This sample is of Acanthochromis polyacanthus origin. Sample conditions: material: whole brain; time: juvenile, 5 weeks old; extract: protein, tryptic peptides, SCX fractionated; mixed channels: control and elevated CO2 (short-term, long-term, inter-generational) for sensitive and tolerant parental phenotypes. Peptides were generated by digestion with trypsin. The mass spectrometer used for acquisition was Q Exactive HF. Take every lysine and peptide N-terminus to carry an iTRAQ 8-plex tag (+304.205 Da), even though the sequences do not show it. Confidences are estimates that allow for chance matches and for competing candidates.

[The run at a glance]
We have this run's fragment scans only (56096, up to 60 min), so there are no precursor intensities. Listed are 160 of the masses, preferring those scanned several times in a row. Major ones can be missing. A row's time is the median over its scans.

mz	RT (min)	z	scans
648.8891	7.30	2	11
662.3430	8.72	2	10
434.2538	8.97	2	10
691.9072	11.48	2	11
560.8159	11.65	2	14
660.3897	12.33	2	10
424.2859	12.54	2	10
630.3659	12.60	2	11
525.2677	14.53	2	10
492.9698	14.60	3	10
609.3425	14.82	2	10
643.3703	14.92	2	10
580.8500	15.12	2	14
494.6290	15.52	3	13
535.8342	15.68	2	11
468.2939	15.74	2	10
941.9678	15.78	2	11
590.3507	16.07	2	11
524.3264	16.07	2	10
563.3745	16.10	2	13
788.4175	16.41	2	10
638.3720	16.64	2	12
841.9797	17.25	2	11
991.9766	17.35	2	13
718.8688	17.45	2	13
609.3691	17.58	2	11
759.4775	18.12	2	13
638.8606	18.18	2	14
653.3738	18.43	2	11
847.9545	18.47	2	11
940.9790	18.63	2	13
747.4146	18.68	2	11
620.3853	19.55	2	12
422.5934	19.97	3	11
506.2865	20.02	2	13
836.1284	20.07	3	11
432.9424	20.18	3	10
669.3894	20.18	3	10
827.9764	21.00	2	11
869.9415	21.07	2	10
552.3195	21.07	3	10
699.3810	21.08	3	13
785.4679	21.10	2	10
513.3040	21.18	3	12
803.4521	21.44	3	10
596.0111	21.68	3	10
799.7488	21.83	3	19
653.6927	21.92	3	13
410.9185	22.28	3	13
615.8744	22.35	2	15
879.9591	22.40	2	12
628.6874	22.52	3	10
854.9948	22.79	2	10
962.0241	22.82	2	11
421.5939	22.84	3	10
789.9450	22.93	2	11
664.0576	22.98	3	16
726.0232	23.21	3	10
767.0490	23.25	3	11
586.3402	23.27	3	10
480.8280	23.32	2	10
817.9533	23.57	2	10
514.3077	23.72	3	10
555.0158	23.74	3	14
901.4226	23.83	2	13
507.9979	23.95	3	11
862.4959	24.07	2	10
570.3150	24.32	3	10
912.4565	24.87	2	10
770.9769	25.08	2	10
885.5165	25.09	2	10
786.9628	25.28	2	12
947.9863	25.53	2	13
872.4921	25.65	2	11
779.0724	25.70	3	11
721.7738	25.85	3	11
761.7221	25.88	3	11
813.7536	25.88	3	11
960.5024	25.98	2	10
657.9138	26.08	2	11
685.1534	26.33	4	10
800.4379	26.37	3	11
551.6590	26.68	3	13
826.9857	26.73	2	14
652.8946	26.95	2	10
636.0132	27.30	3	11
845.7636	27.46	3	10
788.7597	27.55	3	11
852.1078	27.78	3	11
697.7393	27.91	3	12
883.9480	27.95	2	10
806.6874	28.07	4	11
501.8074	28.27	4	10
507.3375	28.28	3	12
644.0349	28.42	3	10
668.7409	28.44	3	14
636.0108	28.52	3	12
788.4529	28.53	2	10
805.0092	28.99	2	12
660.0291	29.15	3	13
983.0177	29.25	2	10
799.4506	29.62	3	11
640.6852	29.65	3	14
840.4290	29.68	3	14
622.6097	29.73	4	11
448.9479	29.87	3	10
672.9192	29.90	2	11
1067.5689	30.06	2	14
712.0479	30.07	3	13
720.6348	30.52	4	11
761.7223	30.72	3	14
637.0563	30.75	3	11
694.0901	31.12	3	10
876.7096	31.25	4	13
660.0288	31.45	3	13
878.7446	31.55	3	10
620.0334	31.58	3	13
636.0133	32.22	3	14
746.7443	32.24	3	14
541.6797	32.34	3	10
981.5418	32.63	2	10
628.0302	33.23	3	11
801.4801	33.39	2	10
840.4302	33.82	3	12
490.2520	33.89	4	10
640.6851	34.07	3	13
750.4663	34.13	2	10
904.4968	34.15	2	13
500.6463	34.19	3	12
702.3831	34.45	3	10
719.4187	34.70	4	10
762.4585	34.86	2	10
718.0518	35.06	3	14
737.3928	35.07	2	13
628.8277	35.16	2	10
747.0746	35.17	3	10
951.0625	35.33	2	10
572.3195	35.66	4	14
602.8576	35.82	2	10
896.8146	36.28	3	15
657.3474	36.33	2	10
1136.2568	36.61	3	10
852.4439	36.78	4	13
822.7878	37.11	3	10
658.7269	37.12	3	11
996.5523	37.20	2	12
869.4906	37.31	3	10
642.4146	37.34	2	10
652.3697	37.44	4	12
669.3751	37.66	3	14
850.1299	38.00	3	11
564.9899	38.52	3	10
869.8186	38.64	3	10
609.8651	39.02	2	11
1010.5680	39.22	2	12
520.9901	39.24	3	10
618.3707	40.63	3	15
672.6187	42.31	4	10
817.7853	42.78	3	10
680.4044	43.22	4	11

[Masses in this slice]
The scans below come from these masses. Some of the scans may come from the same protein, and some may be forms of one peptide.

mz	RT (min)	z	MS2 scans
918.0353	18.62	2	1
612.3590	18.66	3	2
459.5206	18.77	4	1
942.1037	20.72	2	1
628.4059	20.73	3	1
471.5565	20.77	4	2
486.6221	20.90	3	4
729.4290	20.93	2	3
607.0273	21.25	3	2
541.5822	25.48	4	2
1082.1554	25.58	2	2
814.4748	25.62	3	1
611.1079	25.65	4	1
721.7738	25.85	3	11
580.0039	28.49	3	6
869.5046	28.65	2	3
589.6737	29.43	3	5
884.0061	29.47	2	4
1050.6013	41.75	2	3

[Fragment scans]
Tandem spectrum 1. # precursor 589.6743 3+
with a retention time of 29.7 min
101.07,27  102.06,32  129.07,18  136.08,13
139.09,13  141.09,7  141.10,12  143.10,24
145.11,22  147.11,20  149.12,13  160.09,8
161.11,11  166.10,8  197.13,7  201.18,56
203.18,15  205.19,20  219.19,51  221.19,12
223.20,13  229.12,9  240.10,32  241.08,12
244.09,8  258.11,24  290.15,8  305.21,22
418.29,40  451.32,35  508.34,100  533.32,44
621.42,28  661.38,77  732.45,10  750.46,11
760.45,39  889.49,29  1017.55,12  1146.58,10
Matched peaks: [(451.32, "y1"), (508.34, "y2"), (621.42, "y3"), (750.46, "y4"), (418.29, "b1"), (533.32, "b2"), (661.38, "b3"), (760.45, "b4"), (889.49, "b5"), (1017.55, "b6"), (1146.58, "b7"), (732.45, "y4-H2O"), (229.12, "int(VE)"), (240.10, "int(EQ-H2O)"), (244.09, "int(DQ)"), (258.11, "int(EQ)"), (101.07, "imm. Q"), (102.06, "imm. E"), (305.21, "tag ion")]
Best candidate: LDQVEQELGK
Probability correct: 99%
Also possible: n/a
Source protein: ATP synthase peripheral stalk subunit OSCP, mitochondrial (A0A3Q1GAY3)

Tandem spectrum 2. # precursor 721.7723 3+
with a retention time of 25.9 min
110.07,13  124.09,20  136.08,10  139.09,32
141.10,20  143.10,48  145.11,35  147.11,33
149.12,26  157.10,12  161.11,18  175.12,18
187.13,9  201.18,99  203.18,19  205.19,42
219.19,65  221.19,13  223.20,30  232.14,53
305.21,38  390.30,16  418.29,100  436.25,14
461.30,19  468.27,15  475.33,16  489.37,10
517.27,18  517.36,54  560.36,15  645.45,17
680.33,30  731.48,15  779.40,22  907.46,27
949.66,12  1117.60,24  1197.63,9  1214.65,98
Matched peaks: [(175.12, "y1"), (232.14, "y2"), (517.27, "y5"), (680.33, "y6"), (779.40, "y7"), (907.46, "y8"), (1117.60, "y10"), (1214.65, "y11"), (418.29, "b1"), (517.36, "b2"), (949.66, "b3"), (475.33, "b3 2+"), (1197.63, "y11-NH3"), (390.30, "a1"), (489.37, "a2"), (157.10, "int(GV)"), (436.25, "int(PPIQ)"), (136.08, "imm. Y"), (305.21, "tag ion")]
Best candidate: LVKPPIQVYGVEGR
Probability correct: 99%
Also possible: n/a
Source protein: ATP synthase peripheral stalk subunit OSCP, mitochondrial (A0A3Q1GAY3)

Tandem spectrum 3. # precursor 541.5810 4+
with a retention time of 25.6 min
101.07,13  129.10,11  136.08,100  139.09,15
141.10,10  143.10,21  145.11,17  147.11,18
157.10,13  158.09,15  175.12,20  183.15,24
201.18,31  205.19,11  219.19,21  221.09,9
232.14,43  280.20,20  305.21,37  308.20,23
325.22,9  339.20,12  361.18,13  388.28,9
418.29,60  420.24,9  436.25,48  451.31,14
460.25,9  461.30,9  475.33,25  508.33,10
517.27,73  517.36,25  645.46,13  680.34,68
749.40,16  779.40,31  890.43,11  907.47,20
Same neutral mass as scan 2, at another charge and at about the same time. Shared peaks include scan 2's b2, b3 2+, y1, y2, y5, y6, y7 and y8.
Matched peaks: [(175.12, "y1"), (232.14, "y2"), (361.18, "y3"), (460.25, "y4"), (517.27, "y5"), (680.34, "y6"), (779.40, "y7"), (907.47, "y8"), (418.29, "b1"), (517.36, "b2"), (475.33, "b3 2+"), (158.09, "y1-NH3"), (890.43, "y8-NH3"), (129.10, "int(GV-CO)"), (157.10, "int(GV)"), (221.09, "int(YG)"), (308.20, "int(PPI)"), (339.20, "int(PIQ)"), (436.25, "int(PPIQ)"), (101.07, "imm. Q"), (136.08, "imm. Y"), (305.21, "tag ion")]
Best candidate: LVKPPIQVYGVEGR
Probability correct: 99%
Also possible: n/a
Source protein: ATP synthase peripheral stalk subunit OSCP, mitochondrial (A0A3Q1GAY3)

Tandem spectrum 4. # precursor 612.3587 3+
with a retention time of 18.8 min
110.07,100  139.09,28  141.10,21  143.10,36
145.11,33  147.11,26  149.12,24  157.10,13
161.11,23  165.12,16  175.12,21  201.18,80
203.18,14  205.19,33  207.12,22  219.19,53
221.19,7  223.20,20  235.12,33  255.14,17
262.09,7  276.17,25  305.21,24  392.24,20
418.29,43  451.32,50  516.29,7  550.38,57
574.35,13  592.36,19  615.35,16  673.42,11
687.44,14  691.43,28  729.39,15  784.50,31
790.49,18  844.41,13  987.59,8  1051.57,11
Matched peaks: [(451.32, "y1"), (550.38, "y2"), (687.44, "y3"), (784.50, "y4"), (418.29, "b1"), (592.36, "b3"), (691.43, "b4"), (790.49, "b5"), (1051.57, "b7"), (574.35, "b3-H2O"), (673.42, "b4-H2O"), (110.07, "imm. H"), (305.21, "tag ion")]
Best candidate: ISSVVM(+15.99)NPHVK
Probability correct: 99%
Also possible: n/a
Source protein: ATP synthase peripheral stalk subunit OSCP, mitochondrial (A0A3Q1GAY3)

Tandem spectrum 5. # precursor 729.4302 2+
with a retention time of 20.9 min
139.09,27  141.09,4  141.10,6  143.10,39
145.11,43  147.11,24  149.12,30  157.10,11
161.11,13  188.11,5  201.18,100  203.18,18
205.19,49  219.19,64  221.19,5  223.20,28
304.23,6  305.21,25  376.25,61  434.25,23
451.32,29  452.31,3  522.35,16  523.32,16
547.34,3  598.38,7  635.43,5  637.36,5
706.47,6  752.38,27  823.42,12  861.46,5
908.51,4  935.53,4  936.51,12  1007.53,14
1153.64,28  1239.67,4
Matched peaks: [(451.32, "y1"), (522.35, "y2"), (635.43, "y3"), (706.47, "y4"), (935.53, "y6"), (376.25, "b1"), (523.32, "b2"), (637.36, "b3"), (752.38, "b4"), (823.42, "b5"), (936.51, "b6"), (1007.53, "b7"), (908.51, "a6"), (305.21, "tag ion")]
Best candidate: AFNDALAK
Probability correct: 99%
Also possible: n/a
Source protein: ATP synthase peripheral stalk subunit OSCP, mitochondrial (A0A3Q1GAY3)

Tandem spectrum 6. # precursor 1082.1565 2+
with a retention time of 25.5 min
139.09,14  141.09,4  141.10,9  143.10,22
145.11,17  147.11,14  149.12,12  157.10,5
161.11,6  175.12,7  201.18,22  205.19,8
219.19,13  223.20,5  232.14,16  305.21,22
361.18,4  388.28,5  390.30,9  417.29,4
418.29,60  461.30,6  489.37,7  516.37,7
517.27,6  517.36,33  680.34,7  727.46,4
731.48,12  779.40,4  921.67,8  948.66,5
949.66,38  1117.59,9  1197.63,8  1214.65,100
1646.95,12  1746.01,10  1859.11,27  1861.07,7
Same neutral mass as scan 2, at another charge and at about the same time. The peaks in common include scan 2's b3, y1, y2, y5, y6, y7, y10 and y11.
Matched peaks: [(175.12, "y1"), (232.14, "y2"), (361.18, "y3"), (517.27, "y5"), (680.34, "y6"), (779.40, "y7"), (1117.59, "y10"), (1214.65, "y11"), (1646.95, "y12"), (1746.01, "y13"), (418.29, "b1"), (517.36, "b2"), (949.66, "b3"), (1197.63, "y11-NH3"), (390.30, "a1"), (489.37, "a2"), (921.67, "a3"), (157.10, "int(GV)"), (305.21, "tag ion")]
Best candidate: LVKPPIQVYGVEGR
Probability correct: 99%
Also possible: n/a
Source protein: ATP synthase peripheral stalk subunit OSCP, mitochondrial (A0A3Q1GAY3)

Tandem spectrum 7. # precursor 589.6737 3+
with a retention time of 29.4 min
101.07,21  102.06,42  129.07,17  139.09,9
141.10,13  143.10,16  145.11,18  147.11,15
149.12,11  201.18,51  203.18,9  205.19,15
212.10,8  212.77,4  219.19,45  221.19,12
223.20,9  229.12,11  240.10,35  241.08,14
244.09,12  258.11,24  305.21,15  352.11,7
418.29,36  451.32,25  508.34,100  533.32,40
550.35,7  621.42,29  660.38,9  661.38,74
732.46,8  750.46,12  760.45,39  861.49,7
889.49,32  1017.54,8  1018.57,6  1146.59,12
The same precursor as scan 1 and at about the same time. The peaks in common include scan 1's b4, b5, b6, b7, y1, y2, y3 and y4.
Matched peaks: [(451.32, "y1"), (508.34, "y2"), (621.42, "y3"), (750.46, "y4"), (418.29, "b1"), (533.32, "b2"), (661.38, "b3"), (760.45, "b4"), (889.49, "b5"), (1017.54, "b6"), (1146.59, "b7"), (732.46, "y4-H2O"), (861.49, "y5-NH3"), (229.12, "int(VE)"), (240.10, "int(EQ-H2O)"), (244.09, "int(DQ)"), (258.11, "int(EQ)"), (101.07, "imm. Q"), (102.06, "imm. E"), (305.21, "tag ion")]
Best candidate: LDQVEQELGK
Probability correct: 99%
Also possible: n/a
Source protein: ATP synthase peripheral stalk subunit OSCP, mitochondrial (A0A3Q1GAY3)

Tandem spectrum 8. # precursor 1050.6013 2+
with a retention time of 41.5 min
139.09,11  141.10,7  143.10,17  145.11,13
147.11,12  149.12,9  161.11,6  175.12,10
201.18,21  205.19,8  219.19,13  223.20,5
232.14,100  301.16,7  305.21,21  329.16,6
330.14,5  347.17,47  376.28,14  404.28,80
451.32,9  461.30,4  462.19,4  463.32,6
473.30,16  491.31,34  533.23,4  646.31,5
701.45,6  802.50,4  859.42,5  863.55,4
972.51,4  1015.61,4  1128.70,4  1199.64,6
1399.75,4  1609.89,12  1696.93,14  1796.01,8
Matched peaks: [(175.12, "y1"), (232.14, "y2"), (347.17, "y3"), (462.19, "y4"), (533.23, "y5"), (646.31, "y6"), (859.42, "y8"), (972.51, "y9"), (1199.64, "y11"), (1399.75, "y13"), (1609.89, "y15"), (1696.93, "y16"), (404.28, "b1"), (491.31, "b2"), (701.45, "b4"), (802.50, "b5"), (1015.61, "b7"), (1128.70, "b8"), (329.16, "y3-H2O"), (330.14, "y3-NH3"), (473.30, "b2-H2O"), (376.28, "a1"), (463.32, "a2")]
Best candidate: VSPITVNLINVLADN(+0.98)GR
Probability correct: 99%
Also possible: n/a
Source protein: ATP synthase peripheral stalk subunit OSCP, mitochondrial (A0A3Q1GAY3)

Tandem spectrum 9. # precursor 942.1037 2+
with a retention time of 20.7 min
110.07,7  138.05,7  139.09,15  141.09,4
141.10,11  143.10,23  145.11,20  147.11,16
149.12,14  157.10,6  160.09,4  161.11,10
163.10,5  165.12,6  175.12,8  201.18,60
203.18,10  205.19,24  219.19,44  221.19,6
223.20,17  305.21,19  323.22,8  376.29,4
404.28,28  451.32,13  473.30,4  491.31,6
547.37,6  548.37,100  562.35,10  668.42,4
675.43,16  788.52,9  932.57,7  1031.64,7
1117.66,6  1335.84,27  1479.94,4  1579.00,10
Matched peaks: [(451.32, "y1"), (548.37, "y2"), (1479.94, "y8"), (404.28, "b1"), (491.31, "b2"), (562.35, "b3"), (675.43, "b4"), (788.52, "b5"), (1335.84, "b7"), (668.42, "b7 2+"), (473.30, "b2-H2O"), (305.21, "tag ion")]
Best candidate: VSALIKDPK
Probability correct: 99%
Also possible: n/a
Source protein: ATP synthase peripheral stalk subunit OSCP, mitochondrial (A0A3Q1GAY3)

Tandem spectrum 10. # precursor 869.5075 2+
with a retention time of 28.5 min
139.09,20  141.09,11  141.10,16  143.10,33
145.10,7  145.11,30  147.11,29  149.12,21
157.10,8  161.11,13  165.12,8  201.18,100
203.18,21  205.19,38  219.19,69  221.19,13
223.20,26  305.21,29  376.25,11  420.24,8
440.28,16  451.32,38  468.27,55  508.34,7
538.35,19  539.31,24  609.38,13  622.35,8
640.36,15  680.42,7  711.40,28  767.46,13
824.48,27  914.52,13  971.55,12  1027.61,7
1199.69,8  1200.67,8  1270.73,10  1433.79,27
Matched peaks: [(451.32, "y1"), (538.35, "y2"), (609.38, "y3"), (680.42, "y4"), (767.46, "y5"), (914.52, "y6"), (1027.61, "y7"), (1199.69, "y9"), (1270.73, "y10"), (468.27, "b1"), (539.31, "b2"), (640.36, "b3"), (711.40, "b4"), (824.48, "b5"), (971.55, "b6"), (622.35, "b3-H2O"), (440.28, "a1"), (305.21, "tag ion")]
Best candidate: YATALFSAASK
Probability correct: 90%
Also possible: n/a
Source protein: ATP synthase peripheral stalk subunit OSCP, mitochondrial (A0A3Q1GAY3)

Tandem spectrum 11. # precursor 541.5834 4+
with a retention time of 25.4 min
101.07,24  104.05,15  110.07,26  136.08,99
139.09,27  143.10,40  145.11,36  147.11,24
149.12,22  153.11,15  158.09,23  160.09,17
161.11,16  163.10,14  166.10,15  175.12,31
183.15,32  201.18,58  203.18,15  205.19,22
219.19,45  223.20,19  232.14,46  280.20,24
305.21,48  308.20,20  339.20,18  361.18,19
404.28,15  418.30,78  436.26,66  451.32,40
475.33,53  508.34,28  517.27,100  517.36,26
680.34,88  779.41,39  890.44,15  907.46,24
Same neutral mass as scan 6, in a different charge state and at about the same time. Shared peaks include that scan's b1, b2, y1, y2, y3, y5, y6 and y7.
Matched peaks: [(175.12, "y1"), (232.14, "y2"), (361.18, "y3"), (517.27, "y5"), (680.34, "y6"), (779.41, "y7"), (907.46, "y8"), (418.30, "b1"), (517.36, "b2"), (475.33, "b3 2+"), (158.09, "y1-NH3"), (890.44, "y8-NH3"), (308.20, "int(PPI)"), (339.20, "int(PIQ)"), (436.26, "int(PPIQ)"), (101.07, "imm. Q"), (136.08, "imm. Y")]
Best candidate: LVKPPIQVYGVEGR
Probability correct: 99%
Also possible: n/a
Source protein: ATP synthase peripheral stalk subunit OSCP, mitochondrial (A0A3Q1GAY3)

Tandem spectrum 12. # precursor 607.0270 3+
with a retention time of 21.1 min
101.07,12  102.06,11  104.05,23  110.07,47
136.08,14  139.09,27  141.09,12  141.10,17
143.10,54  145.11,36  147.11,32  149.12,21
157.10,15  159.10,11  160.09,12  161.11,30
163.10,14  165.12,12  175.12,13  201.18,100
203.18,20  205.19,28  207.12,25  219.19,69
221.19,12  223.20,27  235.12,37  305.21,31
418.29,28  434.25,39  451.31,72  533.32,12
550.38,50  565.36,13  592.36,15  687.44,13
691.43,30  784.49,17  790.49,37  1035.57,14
Compared with scan 4, this peptide measures about 16.00 Da lighter. The peaks in common include scan 4's b1, b3, b4, b5, y1, y2, y3 and y4. Shifted by that mass: scan 4's b7 to 1035.57.
Matched peaks: [(451.31, "y1"), (550.38, "y2"), (687.44, "y3"), (784.49, "y4"), (418.29, "b1"), (592.36, "b3"), (691.43, "b4"), (790.49, "b5"), (1035.57, "b7"), (104.05, "imm. M"), (110.07, "imm. H"), (305.21, "tag ion")]
Best candidate: ISSVVMNPHVK
Probability correct: 99%
Also possible: n/a
Source protein: ATP synthase peripheral stalk subunit OSCP, mitochondrial (A0A3Q1GAY3)

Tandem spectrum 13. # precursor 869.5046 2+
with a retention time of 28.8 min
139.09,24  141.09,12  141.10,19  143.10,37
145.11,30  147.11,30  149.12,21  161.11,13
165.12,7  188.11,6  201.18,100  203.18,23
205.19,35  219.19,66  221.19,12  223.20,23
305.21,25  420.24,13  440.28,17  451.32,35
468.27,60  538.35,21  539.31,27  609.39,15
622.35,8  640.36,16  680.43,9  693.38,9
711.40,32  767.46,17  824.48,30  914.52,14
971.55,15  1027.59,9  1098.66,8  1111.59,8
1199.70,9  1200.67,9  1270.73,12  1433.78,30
Same precursor as scan 10 and at about the same time. The peaks in common include that scan's y2, y3, y4, y5, y6, y7, y9 and y10.
Matched peaks: [(451.32, "y1"), (538.35, "y2"), (609.39, "y3"), (680.43, "y4"), (767.46, "y5"), (914.52, "y6"), (1027.59, "y7"), (1098.66, "y8"), (1199.70, "y9"), (1270.73, "y10"), (468.27, "b1"), (539.31, "b2"), (640.36, "b3"), (711.40, "b4"), (824.48, "b5"), (971.55, "b6"), (1200.67, "b9"), (622.35, "b3-H2O"), (693.38, "b4-H2O"), (1111.59, "b8-H2O"), (440.28, "a1"), (305.21, "tag ion")]
Best candidate: YATALFSAASK
Probability correct: 99%
Also possible: n/a
Source protein: ATP synthase peripheral stalk subunit OSCP, mitochondrial (A0A3Q1GAY3)

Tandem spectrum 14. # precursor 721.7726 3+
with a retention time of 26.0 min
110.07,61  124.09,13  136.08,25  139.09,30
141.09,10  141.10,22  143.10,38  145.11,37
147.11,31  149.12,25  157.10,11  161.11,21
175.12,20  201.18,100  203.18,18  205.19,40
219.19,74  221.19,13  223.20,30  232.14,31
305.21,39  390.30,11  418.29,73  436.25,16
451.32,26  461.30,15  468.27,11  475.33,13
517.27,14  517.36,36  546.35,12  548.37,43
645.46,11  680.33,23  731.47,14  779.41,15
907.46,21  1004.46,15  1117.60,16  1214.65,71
The same precursor as scan 2 and at about the same time. Recurring here: scan 2's y1, y2, y5, y6, y7, y8, y10 and y11.
Matched peaks: [(175.12, "y1"), (232.14, "y2"), (517.27, "y5"), (680.33, "y6"), (779.41, "y7"), (907.46, "y8"), (1117.60, "y10"), (1214.65, "y11"), (418.29, "b1"), (517.36, "b2"), (475.33, "b3 2+"), (390.30, "a1"), (436.25, "int(PPIQ)"), (136.08, "imm. Y")]
Best candidate: LVKPPIQVYGVEGR
Probability correct: 99%
Also possible: n/a
Source protein: ATP synthase peripheral stalk subunit OSCP, mitochondrial (A0A3Q1GAY3)

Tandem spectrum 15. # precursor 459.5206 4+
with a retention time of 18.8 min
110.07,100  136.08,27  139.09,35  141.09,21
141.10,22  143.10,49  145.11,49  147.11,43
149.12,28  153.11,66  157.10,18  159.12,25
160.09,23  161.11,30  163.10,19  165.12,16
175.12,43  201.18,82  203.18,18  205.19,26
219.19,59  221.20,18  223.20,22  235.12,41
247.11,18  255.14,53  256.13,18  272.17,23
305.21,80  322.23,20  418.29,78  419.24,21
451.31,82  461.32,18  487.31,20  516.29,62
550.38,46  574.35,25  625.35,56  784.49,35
The same neutral mass as scan 4, in a different charge state and at about the same time. The peaks in common include scan 4's b1, y1, y2 and y4.
Matched peaks: [(451.31, "y1"), (550.38, "y2"), (784.49, "y4"), (418.29, "b1"), (487.31, "b2-H2O"), (574.35, "b3-H2O"), (110.07, "imm. H")]
Best candidate: ISSVVM(+15.99)NPHVK
Probability correct: 90%
Also possible: n/a
Source protein: ATP synthase peripheral stalk subunit OSCP, mitochondrial (A0A3Q1GAY3)

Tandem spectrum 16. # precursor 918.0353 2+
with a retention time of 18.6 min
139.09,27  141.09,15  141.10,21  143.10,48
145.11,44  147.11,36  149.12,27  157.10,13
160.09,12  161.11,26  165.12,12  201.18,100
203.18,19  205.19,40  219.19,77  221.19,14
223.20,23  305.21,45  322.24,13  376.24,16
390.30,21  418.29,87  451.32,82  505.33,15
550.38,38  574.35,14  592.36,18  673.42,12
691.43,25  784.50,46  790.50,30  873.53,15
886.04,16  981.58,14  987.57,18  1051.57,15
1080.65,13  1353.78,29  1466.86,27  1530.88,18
Same neutral mass as scan 4, in a different charge state and at about the same time. Shared peaks include that scan's b1, b3, b4, b5, b7, y1, y2 and y4.
Matched peaks: [(451.32, "y1"), (550.38, "y2"), (784.50, "y4"), (418.29, "b1"), (505.33, "b2"), (592.36, "b3"), (691.43, "b4"), (790.50, "b5"), (1051.57, "b7"), (981.58, "y6-CH4SO"), (1080.65, "y7-CH4SO"), (1353.78, "y10-CH4SO"), (574.35, "b3-H2O"), (673.42, "b4-H2O"), (873.53, "b6-CH4SO"), (987.57, "b7-CH4SO"), (390.30, "a1"), (886.04, "precursor-CH4SO 2+"), (305.21, "tag ion")]
Best candidate: ISSVVM(+15.99)NPHVK
Probability correct: 99%
Also possible: n/a
Source protein: ATP synthase peripheral stalk subunit OSCP, mitochondrial (A0A3Q1GAY3)

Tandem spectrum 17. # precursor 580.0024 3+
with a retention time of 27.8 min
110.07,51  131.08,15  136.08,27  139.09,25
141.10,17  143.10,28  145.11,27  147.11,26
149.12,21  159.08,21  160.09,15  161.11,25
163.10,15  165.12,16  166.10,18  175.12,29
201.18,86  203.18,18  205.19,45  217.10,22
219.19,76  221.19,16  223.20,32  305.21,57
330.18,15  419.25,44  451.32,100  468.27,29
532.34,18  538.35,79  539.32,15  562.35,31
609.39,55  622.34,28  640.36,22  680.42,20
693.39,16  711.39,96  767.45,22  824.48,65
The same neutral mass as scan 13, at another charge. The peaks in common include that scan's b3, b4, b5, y1, y2, y3, y4 and y5.
Matched peaks: [(451.32, "y1"), (538.35, "y2"), (609.39, "y3"), (680.42, "y4"), (767.45, "y5"), (468.27, "b1"), (539.32, "b2"), (640.36, "b3"), (711.39, "b4"), (824.48, "b5"), (622.34, "b3-H2O"), (693.39, "b4-H2O"), (131.08, "int(SA-CO)"), (159.08, "int(SA)"), (136.08, "imm. Y"), (305.21, "tag ion")]
Best candidate: YATALFSAASK
Probability correct: 99%
Also possible: n/a
Source protein: ATP synthase peripheral stalk subunit OSCP, mitochondrial (A0A3Q1GAY3)

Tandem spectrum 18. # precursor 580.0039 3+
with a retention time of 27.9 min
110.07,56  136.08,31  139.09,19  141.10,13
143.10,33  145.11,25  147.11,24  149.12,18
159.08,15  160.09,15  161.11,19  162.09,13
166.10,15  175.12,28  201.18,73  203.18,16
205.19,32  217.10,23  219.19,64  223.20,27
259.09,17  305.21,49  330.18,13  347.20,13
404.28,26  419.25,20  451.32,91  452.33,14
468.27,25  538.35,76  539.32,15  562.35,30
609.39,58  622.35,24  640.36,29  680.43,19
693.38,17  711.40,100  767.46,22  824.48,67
The same precursor as scan 17 and at about the same time. Recurring here: that scan's b1, b3, b4, b5, y1, y2, y3 and y5.
Matched peaks: [(451.32, "y1"), (538.35, "y2"), (609.39, "y3"), (767.46, "y5"), (468.27, "b1"), (640.36, "b3"), (711.40, "b4"), (824.48, "b5"), (622.35, "b3-H2O"), (693.38, "b4-H2O"), (159.08, "int(SA)"), (136.08, "imm. Y"), (305.21, "tag ion")]
Best candidate: YATALFSAASK
Probability correct: 99%
Also possible: n/a
Source protein: ATP synthase peripheral stalk subunit OSCP, mitochondrial (A0A3Q1GAY3)

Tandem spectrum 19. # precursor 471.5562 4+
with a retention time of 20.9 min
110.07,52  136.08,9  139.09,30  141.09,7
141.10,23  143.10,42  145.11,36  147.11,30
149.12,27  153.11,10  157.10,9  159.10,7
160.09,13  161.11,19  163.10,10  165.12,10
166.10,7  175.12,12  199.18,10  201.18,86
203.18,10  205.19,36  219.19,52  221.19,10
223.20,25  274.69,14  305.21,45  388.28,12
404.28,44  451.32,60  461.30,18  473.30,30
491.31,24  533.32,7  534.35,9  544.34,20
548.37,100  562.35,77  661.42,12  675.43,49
Same neutral mass as scan 9, in a different charge state and at about the same time. The peaks in common include that scan's b1, b2, b3, b4, y1 and y2.
Matched peaks: [(451.32, "y1"), (548.37, "y2"), (274.69, "y2 2+"), (404.28, "b1"), (491.31, "b2"), (562.35, "b3"), (675.43, "b4"), (473.30, "b2-H2O"), (544.34, "b3-H2O"), (534.35, "a3"), (661.42, "int(IKD)"), (305.21, "tag ion")]
Best candidate: VSALIKDPK
Probability correct: 99%
Also possible: n/a
Source protein: ATP synthase peripheral stalk subunit OSCP, mitochondrial (A0A3Q1GAY3)

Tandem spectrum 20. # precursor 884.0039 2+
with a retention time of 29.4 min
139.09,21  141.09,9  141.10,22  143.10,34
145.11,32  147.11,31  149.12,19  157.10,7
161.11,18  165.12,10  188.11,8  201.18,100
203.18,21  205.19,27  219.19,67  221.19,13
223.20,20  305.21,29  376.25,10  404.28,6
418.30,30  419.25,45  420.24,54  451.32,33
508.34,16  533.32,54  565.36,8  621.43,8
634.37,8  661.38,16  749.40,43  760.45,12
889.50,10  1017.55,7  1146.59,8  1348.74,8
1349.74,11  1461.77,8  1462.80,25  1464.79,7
The same neutral mass as scan 7, in a different charge state and at about the same time. Recurring here: scan 7's b3, b4, b5, b6, b7, y1, y2 and y3.
Matched peaks: [(451.32, "y1"), (508.34, "y2"), (621.43, "y3"), (418.30, "b1"), (533.32, "b2"), (661.38, "b3"), (760.45, "b4"), (889.50, "b5"), (1017.55, "b6"), (1146.59, "b7"), (305.21, "tag ion")]
Best candidate: LDQVEQELGK
Probability correct: 99%
Also possible: n/a
Source protein: ATP synthase peripheral stalk subunit OSCP, mitochondrial (A0A3Q1GAY3)

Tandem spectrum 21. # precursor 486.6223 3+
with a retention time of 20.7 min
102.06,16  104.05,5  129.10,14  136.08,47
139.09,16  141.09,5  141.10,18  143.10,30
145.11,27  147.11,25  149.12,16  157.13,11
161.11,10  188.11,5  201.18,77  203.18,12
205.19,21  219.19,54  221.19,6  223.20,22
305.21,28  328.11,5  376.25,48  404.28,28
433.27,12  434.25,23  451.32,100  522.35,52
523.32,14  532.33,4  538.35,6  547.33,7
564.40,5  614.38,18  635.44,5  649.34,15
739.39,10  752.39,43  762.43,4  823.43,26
The same neutral mass as scan 5, at another charge and at about the same time. The peaks in common include scan 5's b1, b2, b4, b5, y1, y2 and y3.
Matched peaks: [(451.32, "y1"), (522.35, "y2"), (635.44, "y3"), (376.25, "b1"), (523.32, "b2"), (752.39, "b4"), (823.43, "b5")]
Best candidate: AFNDALAK
Probability correct: 99%
Also possible: n/a
Source protein: ATP synthase peripheral stalk subunit OSCP, mitochondrial (A0A3Q1GAY3)

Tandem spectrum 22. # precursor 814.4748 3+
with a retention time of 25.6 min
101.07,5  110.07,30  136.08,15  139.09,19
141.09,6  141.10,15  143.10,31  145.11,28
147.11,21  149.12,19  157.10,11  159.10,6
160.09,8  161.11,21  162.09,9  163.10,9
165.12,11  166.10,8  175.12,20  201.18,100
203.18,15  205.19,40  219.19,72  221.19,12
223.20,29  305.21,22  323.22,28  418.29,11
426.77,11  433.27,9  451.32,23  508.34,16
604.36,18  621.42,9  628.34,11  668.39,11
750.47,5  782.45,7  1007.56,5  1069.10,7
Against scan 1, this peptide measures about 674.40 Da heavier. Recurring here: that scan's y1, y2, y3 and y4.
Matched peaks: [(451.32, "y1"), (508.34, "y2"), (621.42, "y3"), (750.47, "y4"), (1007.56, "y6"), (433.27, "b1"), (604.36, "b5 2+"), (668.39, "b6 2+"), (782.45, "b8 2+"), (101.07, "imm. Q"), (305.21, "tag ion")]
Best candidate: QNKLDQVEQELGK
Probability correct: 90%
Also possible: n/a
Source protein: ATP synthase peripheral stalk subunit OSCP, mitochondrial (A0A3Q1GAY3)

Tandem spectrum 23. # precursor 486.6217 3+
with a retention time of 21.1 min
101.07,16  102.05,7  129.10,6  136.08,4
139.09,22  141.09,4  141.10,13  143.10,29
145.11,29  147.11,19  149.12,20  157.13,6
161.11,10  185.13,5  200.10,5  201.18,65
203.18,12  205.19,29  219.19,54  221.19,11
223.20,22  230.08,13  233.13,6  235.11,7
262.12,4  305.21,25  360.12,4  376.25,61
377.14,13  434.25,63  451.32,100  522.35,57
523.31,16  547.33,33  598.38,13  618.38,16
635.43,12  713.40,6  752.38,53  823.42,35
Same precursor as scan 21 and at about the same time. The peaks in common include scan 21's b1, b2, b4, b5, y1, y2 and y3.
Matched peaks: [(451.32, "y1"), (522.35, "y2"), (635.43, "y3"), (376.25, "b1"), (523.31, "b2"), (752.38, "b4"), (823.42, "b5"), (377.14, "int(FND)"), (305.21, "tag ion")]
Best candidate: AFNDALAK
Probability correct: 99%
Also possible: n/a
Source protein: ATP synthase peripheral stalk subunit OSCP, mitochondrial (A0A3Q1GAY3)

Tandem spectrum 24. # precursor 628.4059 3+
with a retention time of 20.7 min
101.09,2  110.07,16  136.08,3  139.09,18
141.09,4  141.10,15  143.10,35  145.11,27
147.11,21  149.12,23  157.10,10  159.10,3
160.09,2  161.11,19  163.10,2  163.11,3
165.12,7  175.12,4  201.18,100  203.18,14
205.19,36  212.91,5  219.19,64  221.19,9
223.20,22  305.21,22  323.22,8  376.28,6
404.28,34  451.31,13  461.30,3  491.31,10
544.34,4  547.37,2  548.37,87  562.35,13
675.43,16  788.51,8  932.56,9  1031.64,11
The same neutral mass as scan 19, in a different charge state and at about the same time. Recurring here: scan 19's b1, b2, b3, b4, y1 and y2.
Matched peaks: [(451.31, "y1"), (548.37, "y2"), (404.28, "b1"), (491.31, "b2"), (562.35, "b3"), (675.43, "b4"), (788.51, "b5"), (544.34, "b3-H2O"), (376.28, "a1"), (305.21, "tag ion")]
Best candidate: VSALIKDPK
Probability correct: 99%
Also possible: n/a
Source protein: ATP synthase peripheral stalk subunit OSCP, mitochondrial (A0A3Q1GAY3)

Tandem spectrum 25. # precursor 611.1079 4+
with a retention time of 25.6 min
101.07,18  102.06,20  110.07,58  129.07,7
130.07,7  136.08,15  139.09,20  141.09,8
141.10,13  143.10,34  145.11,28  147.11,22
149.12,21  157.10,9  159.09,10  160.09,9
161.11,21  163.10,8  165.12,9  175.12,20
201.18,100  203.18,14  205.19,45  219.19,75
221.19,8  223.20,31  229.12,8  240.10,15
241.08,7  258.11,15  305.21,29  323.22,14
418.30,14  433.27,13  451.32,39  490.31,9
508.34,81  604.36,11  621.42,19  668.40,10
The same neutral mass as scan 22, in a different charge state and at about the same time. Recurring here: scan 22's b1, b5 2+, y1, y2 and y3.
Matched peaks: [(451.32, "y1"), (508.34, "y2"), (621.42, "y3"), (433.27, "b1"), (490.31, "b3 2+"), (604.36, "b5 2+"), (101.07, "imm. Q"), (102.06, "imm. E"), (305.21, "tag ion")]
Best candidate: QNKLDQVEQELGK
Probability correct: 99%
Also possible: n/a
Source protein: ATP synthase peripheral stalk subunit OSCP, mitochondrial (A0A3Q1GAY3)

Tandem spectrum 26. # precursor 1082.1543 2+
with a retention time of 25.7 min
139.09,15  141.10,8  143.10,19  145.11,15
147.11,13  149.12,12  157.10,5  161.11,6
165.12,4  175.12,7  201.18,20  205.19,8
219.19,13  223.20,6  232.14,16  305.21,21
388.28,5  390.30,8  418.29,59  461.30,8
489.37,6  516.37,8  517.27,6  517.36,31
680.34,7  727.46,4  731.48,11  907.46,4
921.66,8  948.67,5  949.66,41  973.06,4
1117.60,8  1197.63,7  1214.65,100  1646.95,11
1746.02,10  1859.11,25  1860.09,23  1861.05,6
The same neutral mass as scan 3, in a different charge state and at about the same time. Shared peaks include scan 3's b1, b2, y1, y2, y5, y6 and y8.
Matched peaks: [(175.12, "y1"), (232.14, "y2"), (517.27, "y5"), (680.34, "y6"), (907.46, "y8"), (1117.60, "y10"), (1214.65, "y11"), (1646.95, "y12"), (1746.02, "y13"), (418.29, "b1"), (517.36, "b2"), (949.66, "b3"), (1197.63, "y11-NH3"), (390.30, "a1"), (489.37, "a2"), (921.66, "a3"), (157.10, "int(GV)"), (305.21, "tag ion")]
Best candidate: LVKPPIQVYGVEGR
Probability correct: 99%
Also possible: n/a
Source protein: ATP synthase peripheral stalk subunit OSCP, mitochondrial (A0A3Q1GAY3)

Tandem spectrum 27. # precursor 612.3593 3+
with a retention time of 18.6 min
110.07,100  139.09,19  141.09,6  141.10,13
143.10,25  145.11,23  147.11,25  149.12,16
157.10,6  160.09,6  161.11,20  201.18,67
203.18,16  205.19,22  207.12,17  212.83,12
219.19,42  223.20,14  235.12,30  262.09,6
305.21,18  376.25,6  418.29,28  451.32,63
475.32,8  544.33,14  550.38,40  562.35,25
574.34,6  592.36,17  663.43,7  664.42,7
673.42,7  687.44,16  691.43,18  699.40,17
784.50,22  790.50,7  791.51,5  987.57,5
The same neutral mass as scan 16, in a different charge state and at about the same time. The peaks in common include that scan's b1, b3, b4, b5, y1, y2 and y4.
Matched peaks: [(451.32, "y1"), (550.38, "y2"), (687.44, "y3"), (784.50, "y4"), (418.29, "b1"), (592.36, "b3"), (691.43, "b4"), (790.50, "b5"), (574.34, "b3-H2O"), (673.42, "b4-H2O"), (987.57, "b7-CH4SO"), (663.43, "a4"), (110.07, "imm. H"), (305.21, "tag ion")]
Best candidate: ISSVVM(+15.99)NPHVK
Probability correct: 99%
Also possible: n/a
Source protein: ATP synthase peripheral stalk subunit OSCP, mitochondrial (A0A3Q1GAY3)

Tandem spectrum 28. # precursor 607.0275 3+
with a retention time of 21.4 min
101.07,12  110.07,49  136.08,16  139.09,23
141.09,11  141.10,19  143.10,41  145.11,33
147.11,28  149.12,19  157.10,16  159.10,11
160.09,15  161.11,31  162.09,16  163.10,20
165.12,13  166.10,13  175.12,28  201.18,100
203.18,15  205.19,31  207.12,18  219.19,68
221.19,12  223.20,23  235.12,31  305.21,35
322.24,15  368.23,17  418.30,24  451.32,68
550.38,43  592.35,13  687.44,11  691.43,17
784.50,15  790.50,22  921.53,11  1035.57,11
The same precursor as scan 12 and at about the same time. The peaks in common include scan 12's b3, b4, b5, b7, y1, y2, y3 and y4.
Matched peaks: [(451.32, "y1"), (550.38, "y2"), (687.44, "y3"), (784.50, "y4"), (418.30, "b1"), (592.35, "b3"), (691.43, "b4"), (790.50, "b5"), (921.53, "b6"), (1035.57, "b7"), (110.07, "imm. H"), (305.21, "tag ion")]
Best candidate: ISSVVMNPHVK
Probability correct: 99%
Also possible: n/a
Source protein: ATP synthase peripheral stalk subunit OSCP, mitochondrial (A0A3Q1GAY3)

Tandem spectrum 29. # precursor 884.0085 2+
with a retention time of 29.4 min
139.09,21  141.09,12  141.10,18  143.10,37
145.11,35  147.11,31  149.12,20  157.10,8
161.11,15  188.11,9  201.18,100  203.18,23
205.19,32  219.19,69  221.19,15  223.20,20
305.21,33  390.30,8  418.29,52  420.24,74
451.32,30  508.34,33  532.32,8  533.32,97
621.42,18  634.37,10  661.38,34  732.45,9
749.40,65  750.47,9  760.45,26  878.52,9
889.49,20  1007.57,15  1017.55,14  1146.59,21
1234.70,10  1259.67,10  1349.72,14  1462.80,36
Same neutral mass as scan 1, at another charge and at about the same time. Shared peaks include that scan's b4, b5, b6, b7, y1, y2, y3 and y4.
Matched peaks: [(451.32, "y1"), (508.34, "y2"), (621.42, "y3"), (750.47, "y4"), (878.52, "y5"), (1007.57, "y6"), (1234.70, "y8"), (1349.72, "y9"), (418.29, "b1"), (533.32, "b2"), (661.38, "b3"), (760.45, "b4"), (889.49, "b5"), (1017.55, "b6"), (1146.59, "b7"), (1259.67, "b8"), (732.45, "y4-H2O"), (390.30, "a1"), (305.21, "tag ion")]
Best candidate: LDQVEQELGK
Probability correct: 99%
Also possible: n/a
Source protein: ATP synthase peripheral stalk subunit OSCP, mitochondrial (A0A3Q1GAY3)

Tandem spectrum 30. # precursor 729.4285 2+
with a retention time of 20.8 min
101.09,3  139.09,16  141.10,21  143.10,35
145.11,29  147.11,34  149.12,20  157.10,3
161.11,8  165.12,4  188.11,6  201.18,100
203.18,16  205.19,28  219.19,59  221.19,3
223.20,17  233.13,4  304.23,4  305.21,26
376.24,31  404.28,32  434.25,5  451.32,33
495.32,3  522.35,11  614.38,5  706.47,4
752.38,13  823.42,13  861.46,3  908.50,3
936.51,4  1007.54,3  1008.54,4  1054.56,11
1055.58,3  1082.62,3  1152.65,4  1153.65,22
The same neutral mass as scan 23, in a different charge state and at about the same time. Recurring here: scan 23's b1, b4, b5, y1 and y2.
Matched peaks: [(451.32, "y1"), (522.35, "y2"), (706.47, "y4"), (1082.62, "y7"), (376.24, "b1"), (752.38, "b4"), (823.42, "b5"), (936.51, "b6"), (1007.54, "b7"), (495.32, "a2"), (908.50, "a6"), (305.21, "tag ion"), (1008.54, "b7 iso1")]
Best candidate: AFNDALAK
Probability correct: 98%
Also possible: n/a
Source protein: ATP synthase peripheral stalk subunit OSCP, mitochondrial (A0A3Q1GAY3)

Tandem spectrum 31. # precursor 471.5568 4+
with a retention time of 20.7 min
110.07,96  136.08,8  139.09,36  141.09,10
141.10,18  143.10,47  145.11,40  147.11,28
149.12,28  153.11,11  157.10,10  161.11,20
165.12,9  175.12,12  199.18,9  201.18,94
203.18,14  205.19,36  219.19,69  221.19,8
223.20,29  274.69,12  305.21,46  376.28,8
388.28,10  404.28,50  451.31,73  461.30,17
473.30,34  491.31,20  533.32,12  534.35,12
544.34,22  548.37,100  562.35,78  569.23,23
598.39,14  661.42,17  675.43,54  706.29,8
The same neutral mass as scan 24, in a different charge state and at about the same time. Shared peaks include that scan's b1, b2, b3, b4, y1 and y2.
Matched peaks: [(451.31, "y1"), (548.37, "y2"), (274.69, "y2 2+"), (404.28, "b1"), (491.31, "b2"), (562.35, "b3"), (675.43, "b4"), (473.30, "b2-H2O"), (544.34, "b3-H2O"), (376.28, "a1"), (534.35, "a3"), (661.42, "int(IKD)"), (305.21, "tag ion")]
Best candidate: VSALIKDPK
Probability correct: 99%
Also possible: n/a
Source protein: ATP synthase peripheral stalk subunit OSCP, mitochondrial (A0A3Q1GAY3)

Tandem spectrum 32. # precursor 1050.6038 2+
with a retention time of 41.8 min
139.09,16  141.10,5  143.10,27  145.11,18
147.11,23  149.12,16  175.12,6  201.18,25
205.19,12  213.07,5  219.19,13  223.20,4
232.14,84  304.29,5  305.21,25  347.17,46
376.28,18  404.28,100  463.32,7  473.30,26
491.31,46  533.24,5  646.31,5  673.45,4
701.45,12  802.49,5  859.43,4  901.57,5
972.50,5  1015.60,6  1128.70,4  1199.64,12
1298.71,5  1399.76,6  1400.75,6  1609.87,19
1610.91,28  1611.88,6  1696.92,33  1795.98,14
Same precursor as scan 8 and at about the same time. The peaks in common include scan 8's y5, y6, y8, y9, y11, y13, y15 and y16.
Matched peaks: [(175.12, "y1"), (232.14, "y2"), (347.17, "y3"), (533.24, "y5"), (646.31, "y6"), (859.43, "y8"), (972.50, "y9"), (1199.64, "y11"), (1298.71, "y12"), (1399.76, "y13"), (1609.87, "y15"), (1696.92, "y16"), (404.28, "b1"), (491.31, "b2"), (701.45, "b4"), (802.49, "b5"), (901.57, "b6"), (1015.60, "b7"), (1128.70, "b8"), (473.30, "b2-H2O"), (376.28, "a1"), (463.32, "a2"), (673.45, "a4")]
Best candidate: VSPITVNLINVLADN(+0.98)GR
Probability correct: 99%
Also possible: n/a
Source protein: ATP synthase peripheral stalk subunit OSCP, mitochondrial (A0A3Q1GAY3)

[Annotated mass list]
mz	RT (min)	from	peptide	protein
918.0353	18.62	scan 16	ISSVVM(+15.99)NPHVK	ATP synthase peripheral stalk subunit OSCP, mitochondrial (A0A3Q1GAY3)
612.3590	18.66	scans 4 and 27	ISSVVM(+15.99)NPHVK	ATP synthase peripheral stalk subunit OSCP, mitochondrial (A0A3Q1GAY3)
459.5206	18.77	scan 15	ISSVVM(+15.99)NPHVK	ATP synthase peripheral stalk subunit OSCP, mitochondrial (A0A3Q1GAY3)
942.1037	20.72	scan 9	VSALIKDPK	ATP synthase peripheral stalk subunit OSCP, mitochondrial (A0A3Q1GAY3)
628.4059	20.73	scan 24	VSALIKDPK	ATP synthase peripheral stalk subunit OSCP, mitochondrial (A0A3Q1GAY3)
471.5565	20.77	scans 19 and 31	VSALIKDPK	ATP synthase peripheral stalk subunit OSCP, mitochondrial (A0A3Q1GAY3)
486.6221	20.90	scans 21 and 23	AFNDALAK	ATP synthase peripheral stalk subunit OSCP, mitochondrial (A0A3Q1GAY3)
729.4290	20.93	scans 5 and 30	AFNDALAK	ATP synthase peripheral stalk subunit OSCP, mitochondrial (A0A3Q1GAY3)
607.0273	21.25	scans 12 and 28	ISSVVMNPHVK	ATP synthase peripheral stalk subunit OSCP, mitochondrial (A0A3Q1GAY3)
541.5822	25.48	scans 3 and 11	LVKPPIQVYGVEGR	ATP synthase peripheral stalk subunit OSCP, mitochondrial (A0A3Q1GAY3)
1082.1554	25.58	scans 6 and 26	LVKPPIQVYGVEGR	ATP synthase peripheral stalk subunit OSCP, mitochondrial (A0A3Q1GAY3)
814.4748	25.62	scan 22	QNKLDQVEQELGK	ATP synthase peripheral stalk subunit OSCP, mitochondrial (A0A3Q1GAY3)
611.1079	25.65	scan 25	QNKLDQVEQELGK	ATP synthase peripheral stalk subunit OSCP, mitochondrial (A0A3Q1GAY3)
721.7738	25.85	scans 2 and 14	LVKPPIQVYGVEGR	ATP synthase peripheral stalk subunit OSCP, mitochondrial (A0A3Q1GAY3)
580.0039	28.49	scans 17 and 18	YATALFSAASK	ATP synthase peripheral stalk subunit OSCP, mitochondrial (A0A3Q1GAY3)
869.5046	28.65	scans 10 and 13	YATALFSAASK	ATP synthase peripheral stalk subunit OSCP, mitochondrial (A0A3Q1GAY3)
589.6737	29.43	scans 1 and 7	LDQVEQELGK	ATP synthase peripheral stalk subunit OSCP, mitochondrial (A0A3Q1GAY3)
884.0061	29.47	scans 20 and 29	LDQVEQELGK	ATP synthase peripheral stalk subunit OSCP, mitochondrial (A0A3Q1GAY3)
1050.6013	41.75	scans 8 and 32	VSPITVNLINVLADN(+0.98)GR	ATP synthase peripheral stalk subunit OSCP, mitochondrial (A0A3Q1GAY3)

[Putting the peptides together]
- Scans 1, 2, 3, 4, 5, 6, 7, 8, 9, 10, 11, 12, 13, 14, 15, 16, 17, 18, 19, 20, 21, 22, 23, 24, 25, 26, 27, 28, 29, 30, 31 and 32: 8 peptides of ATP synthase peripheral stalk subunit OSCP, mitochondrial (A0A3Q1GAY3). These scans cover residues 24-81, 88-95 and 98-114 of its 209 residues.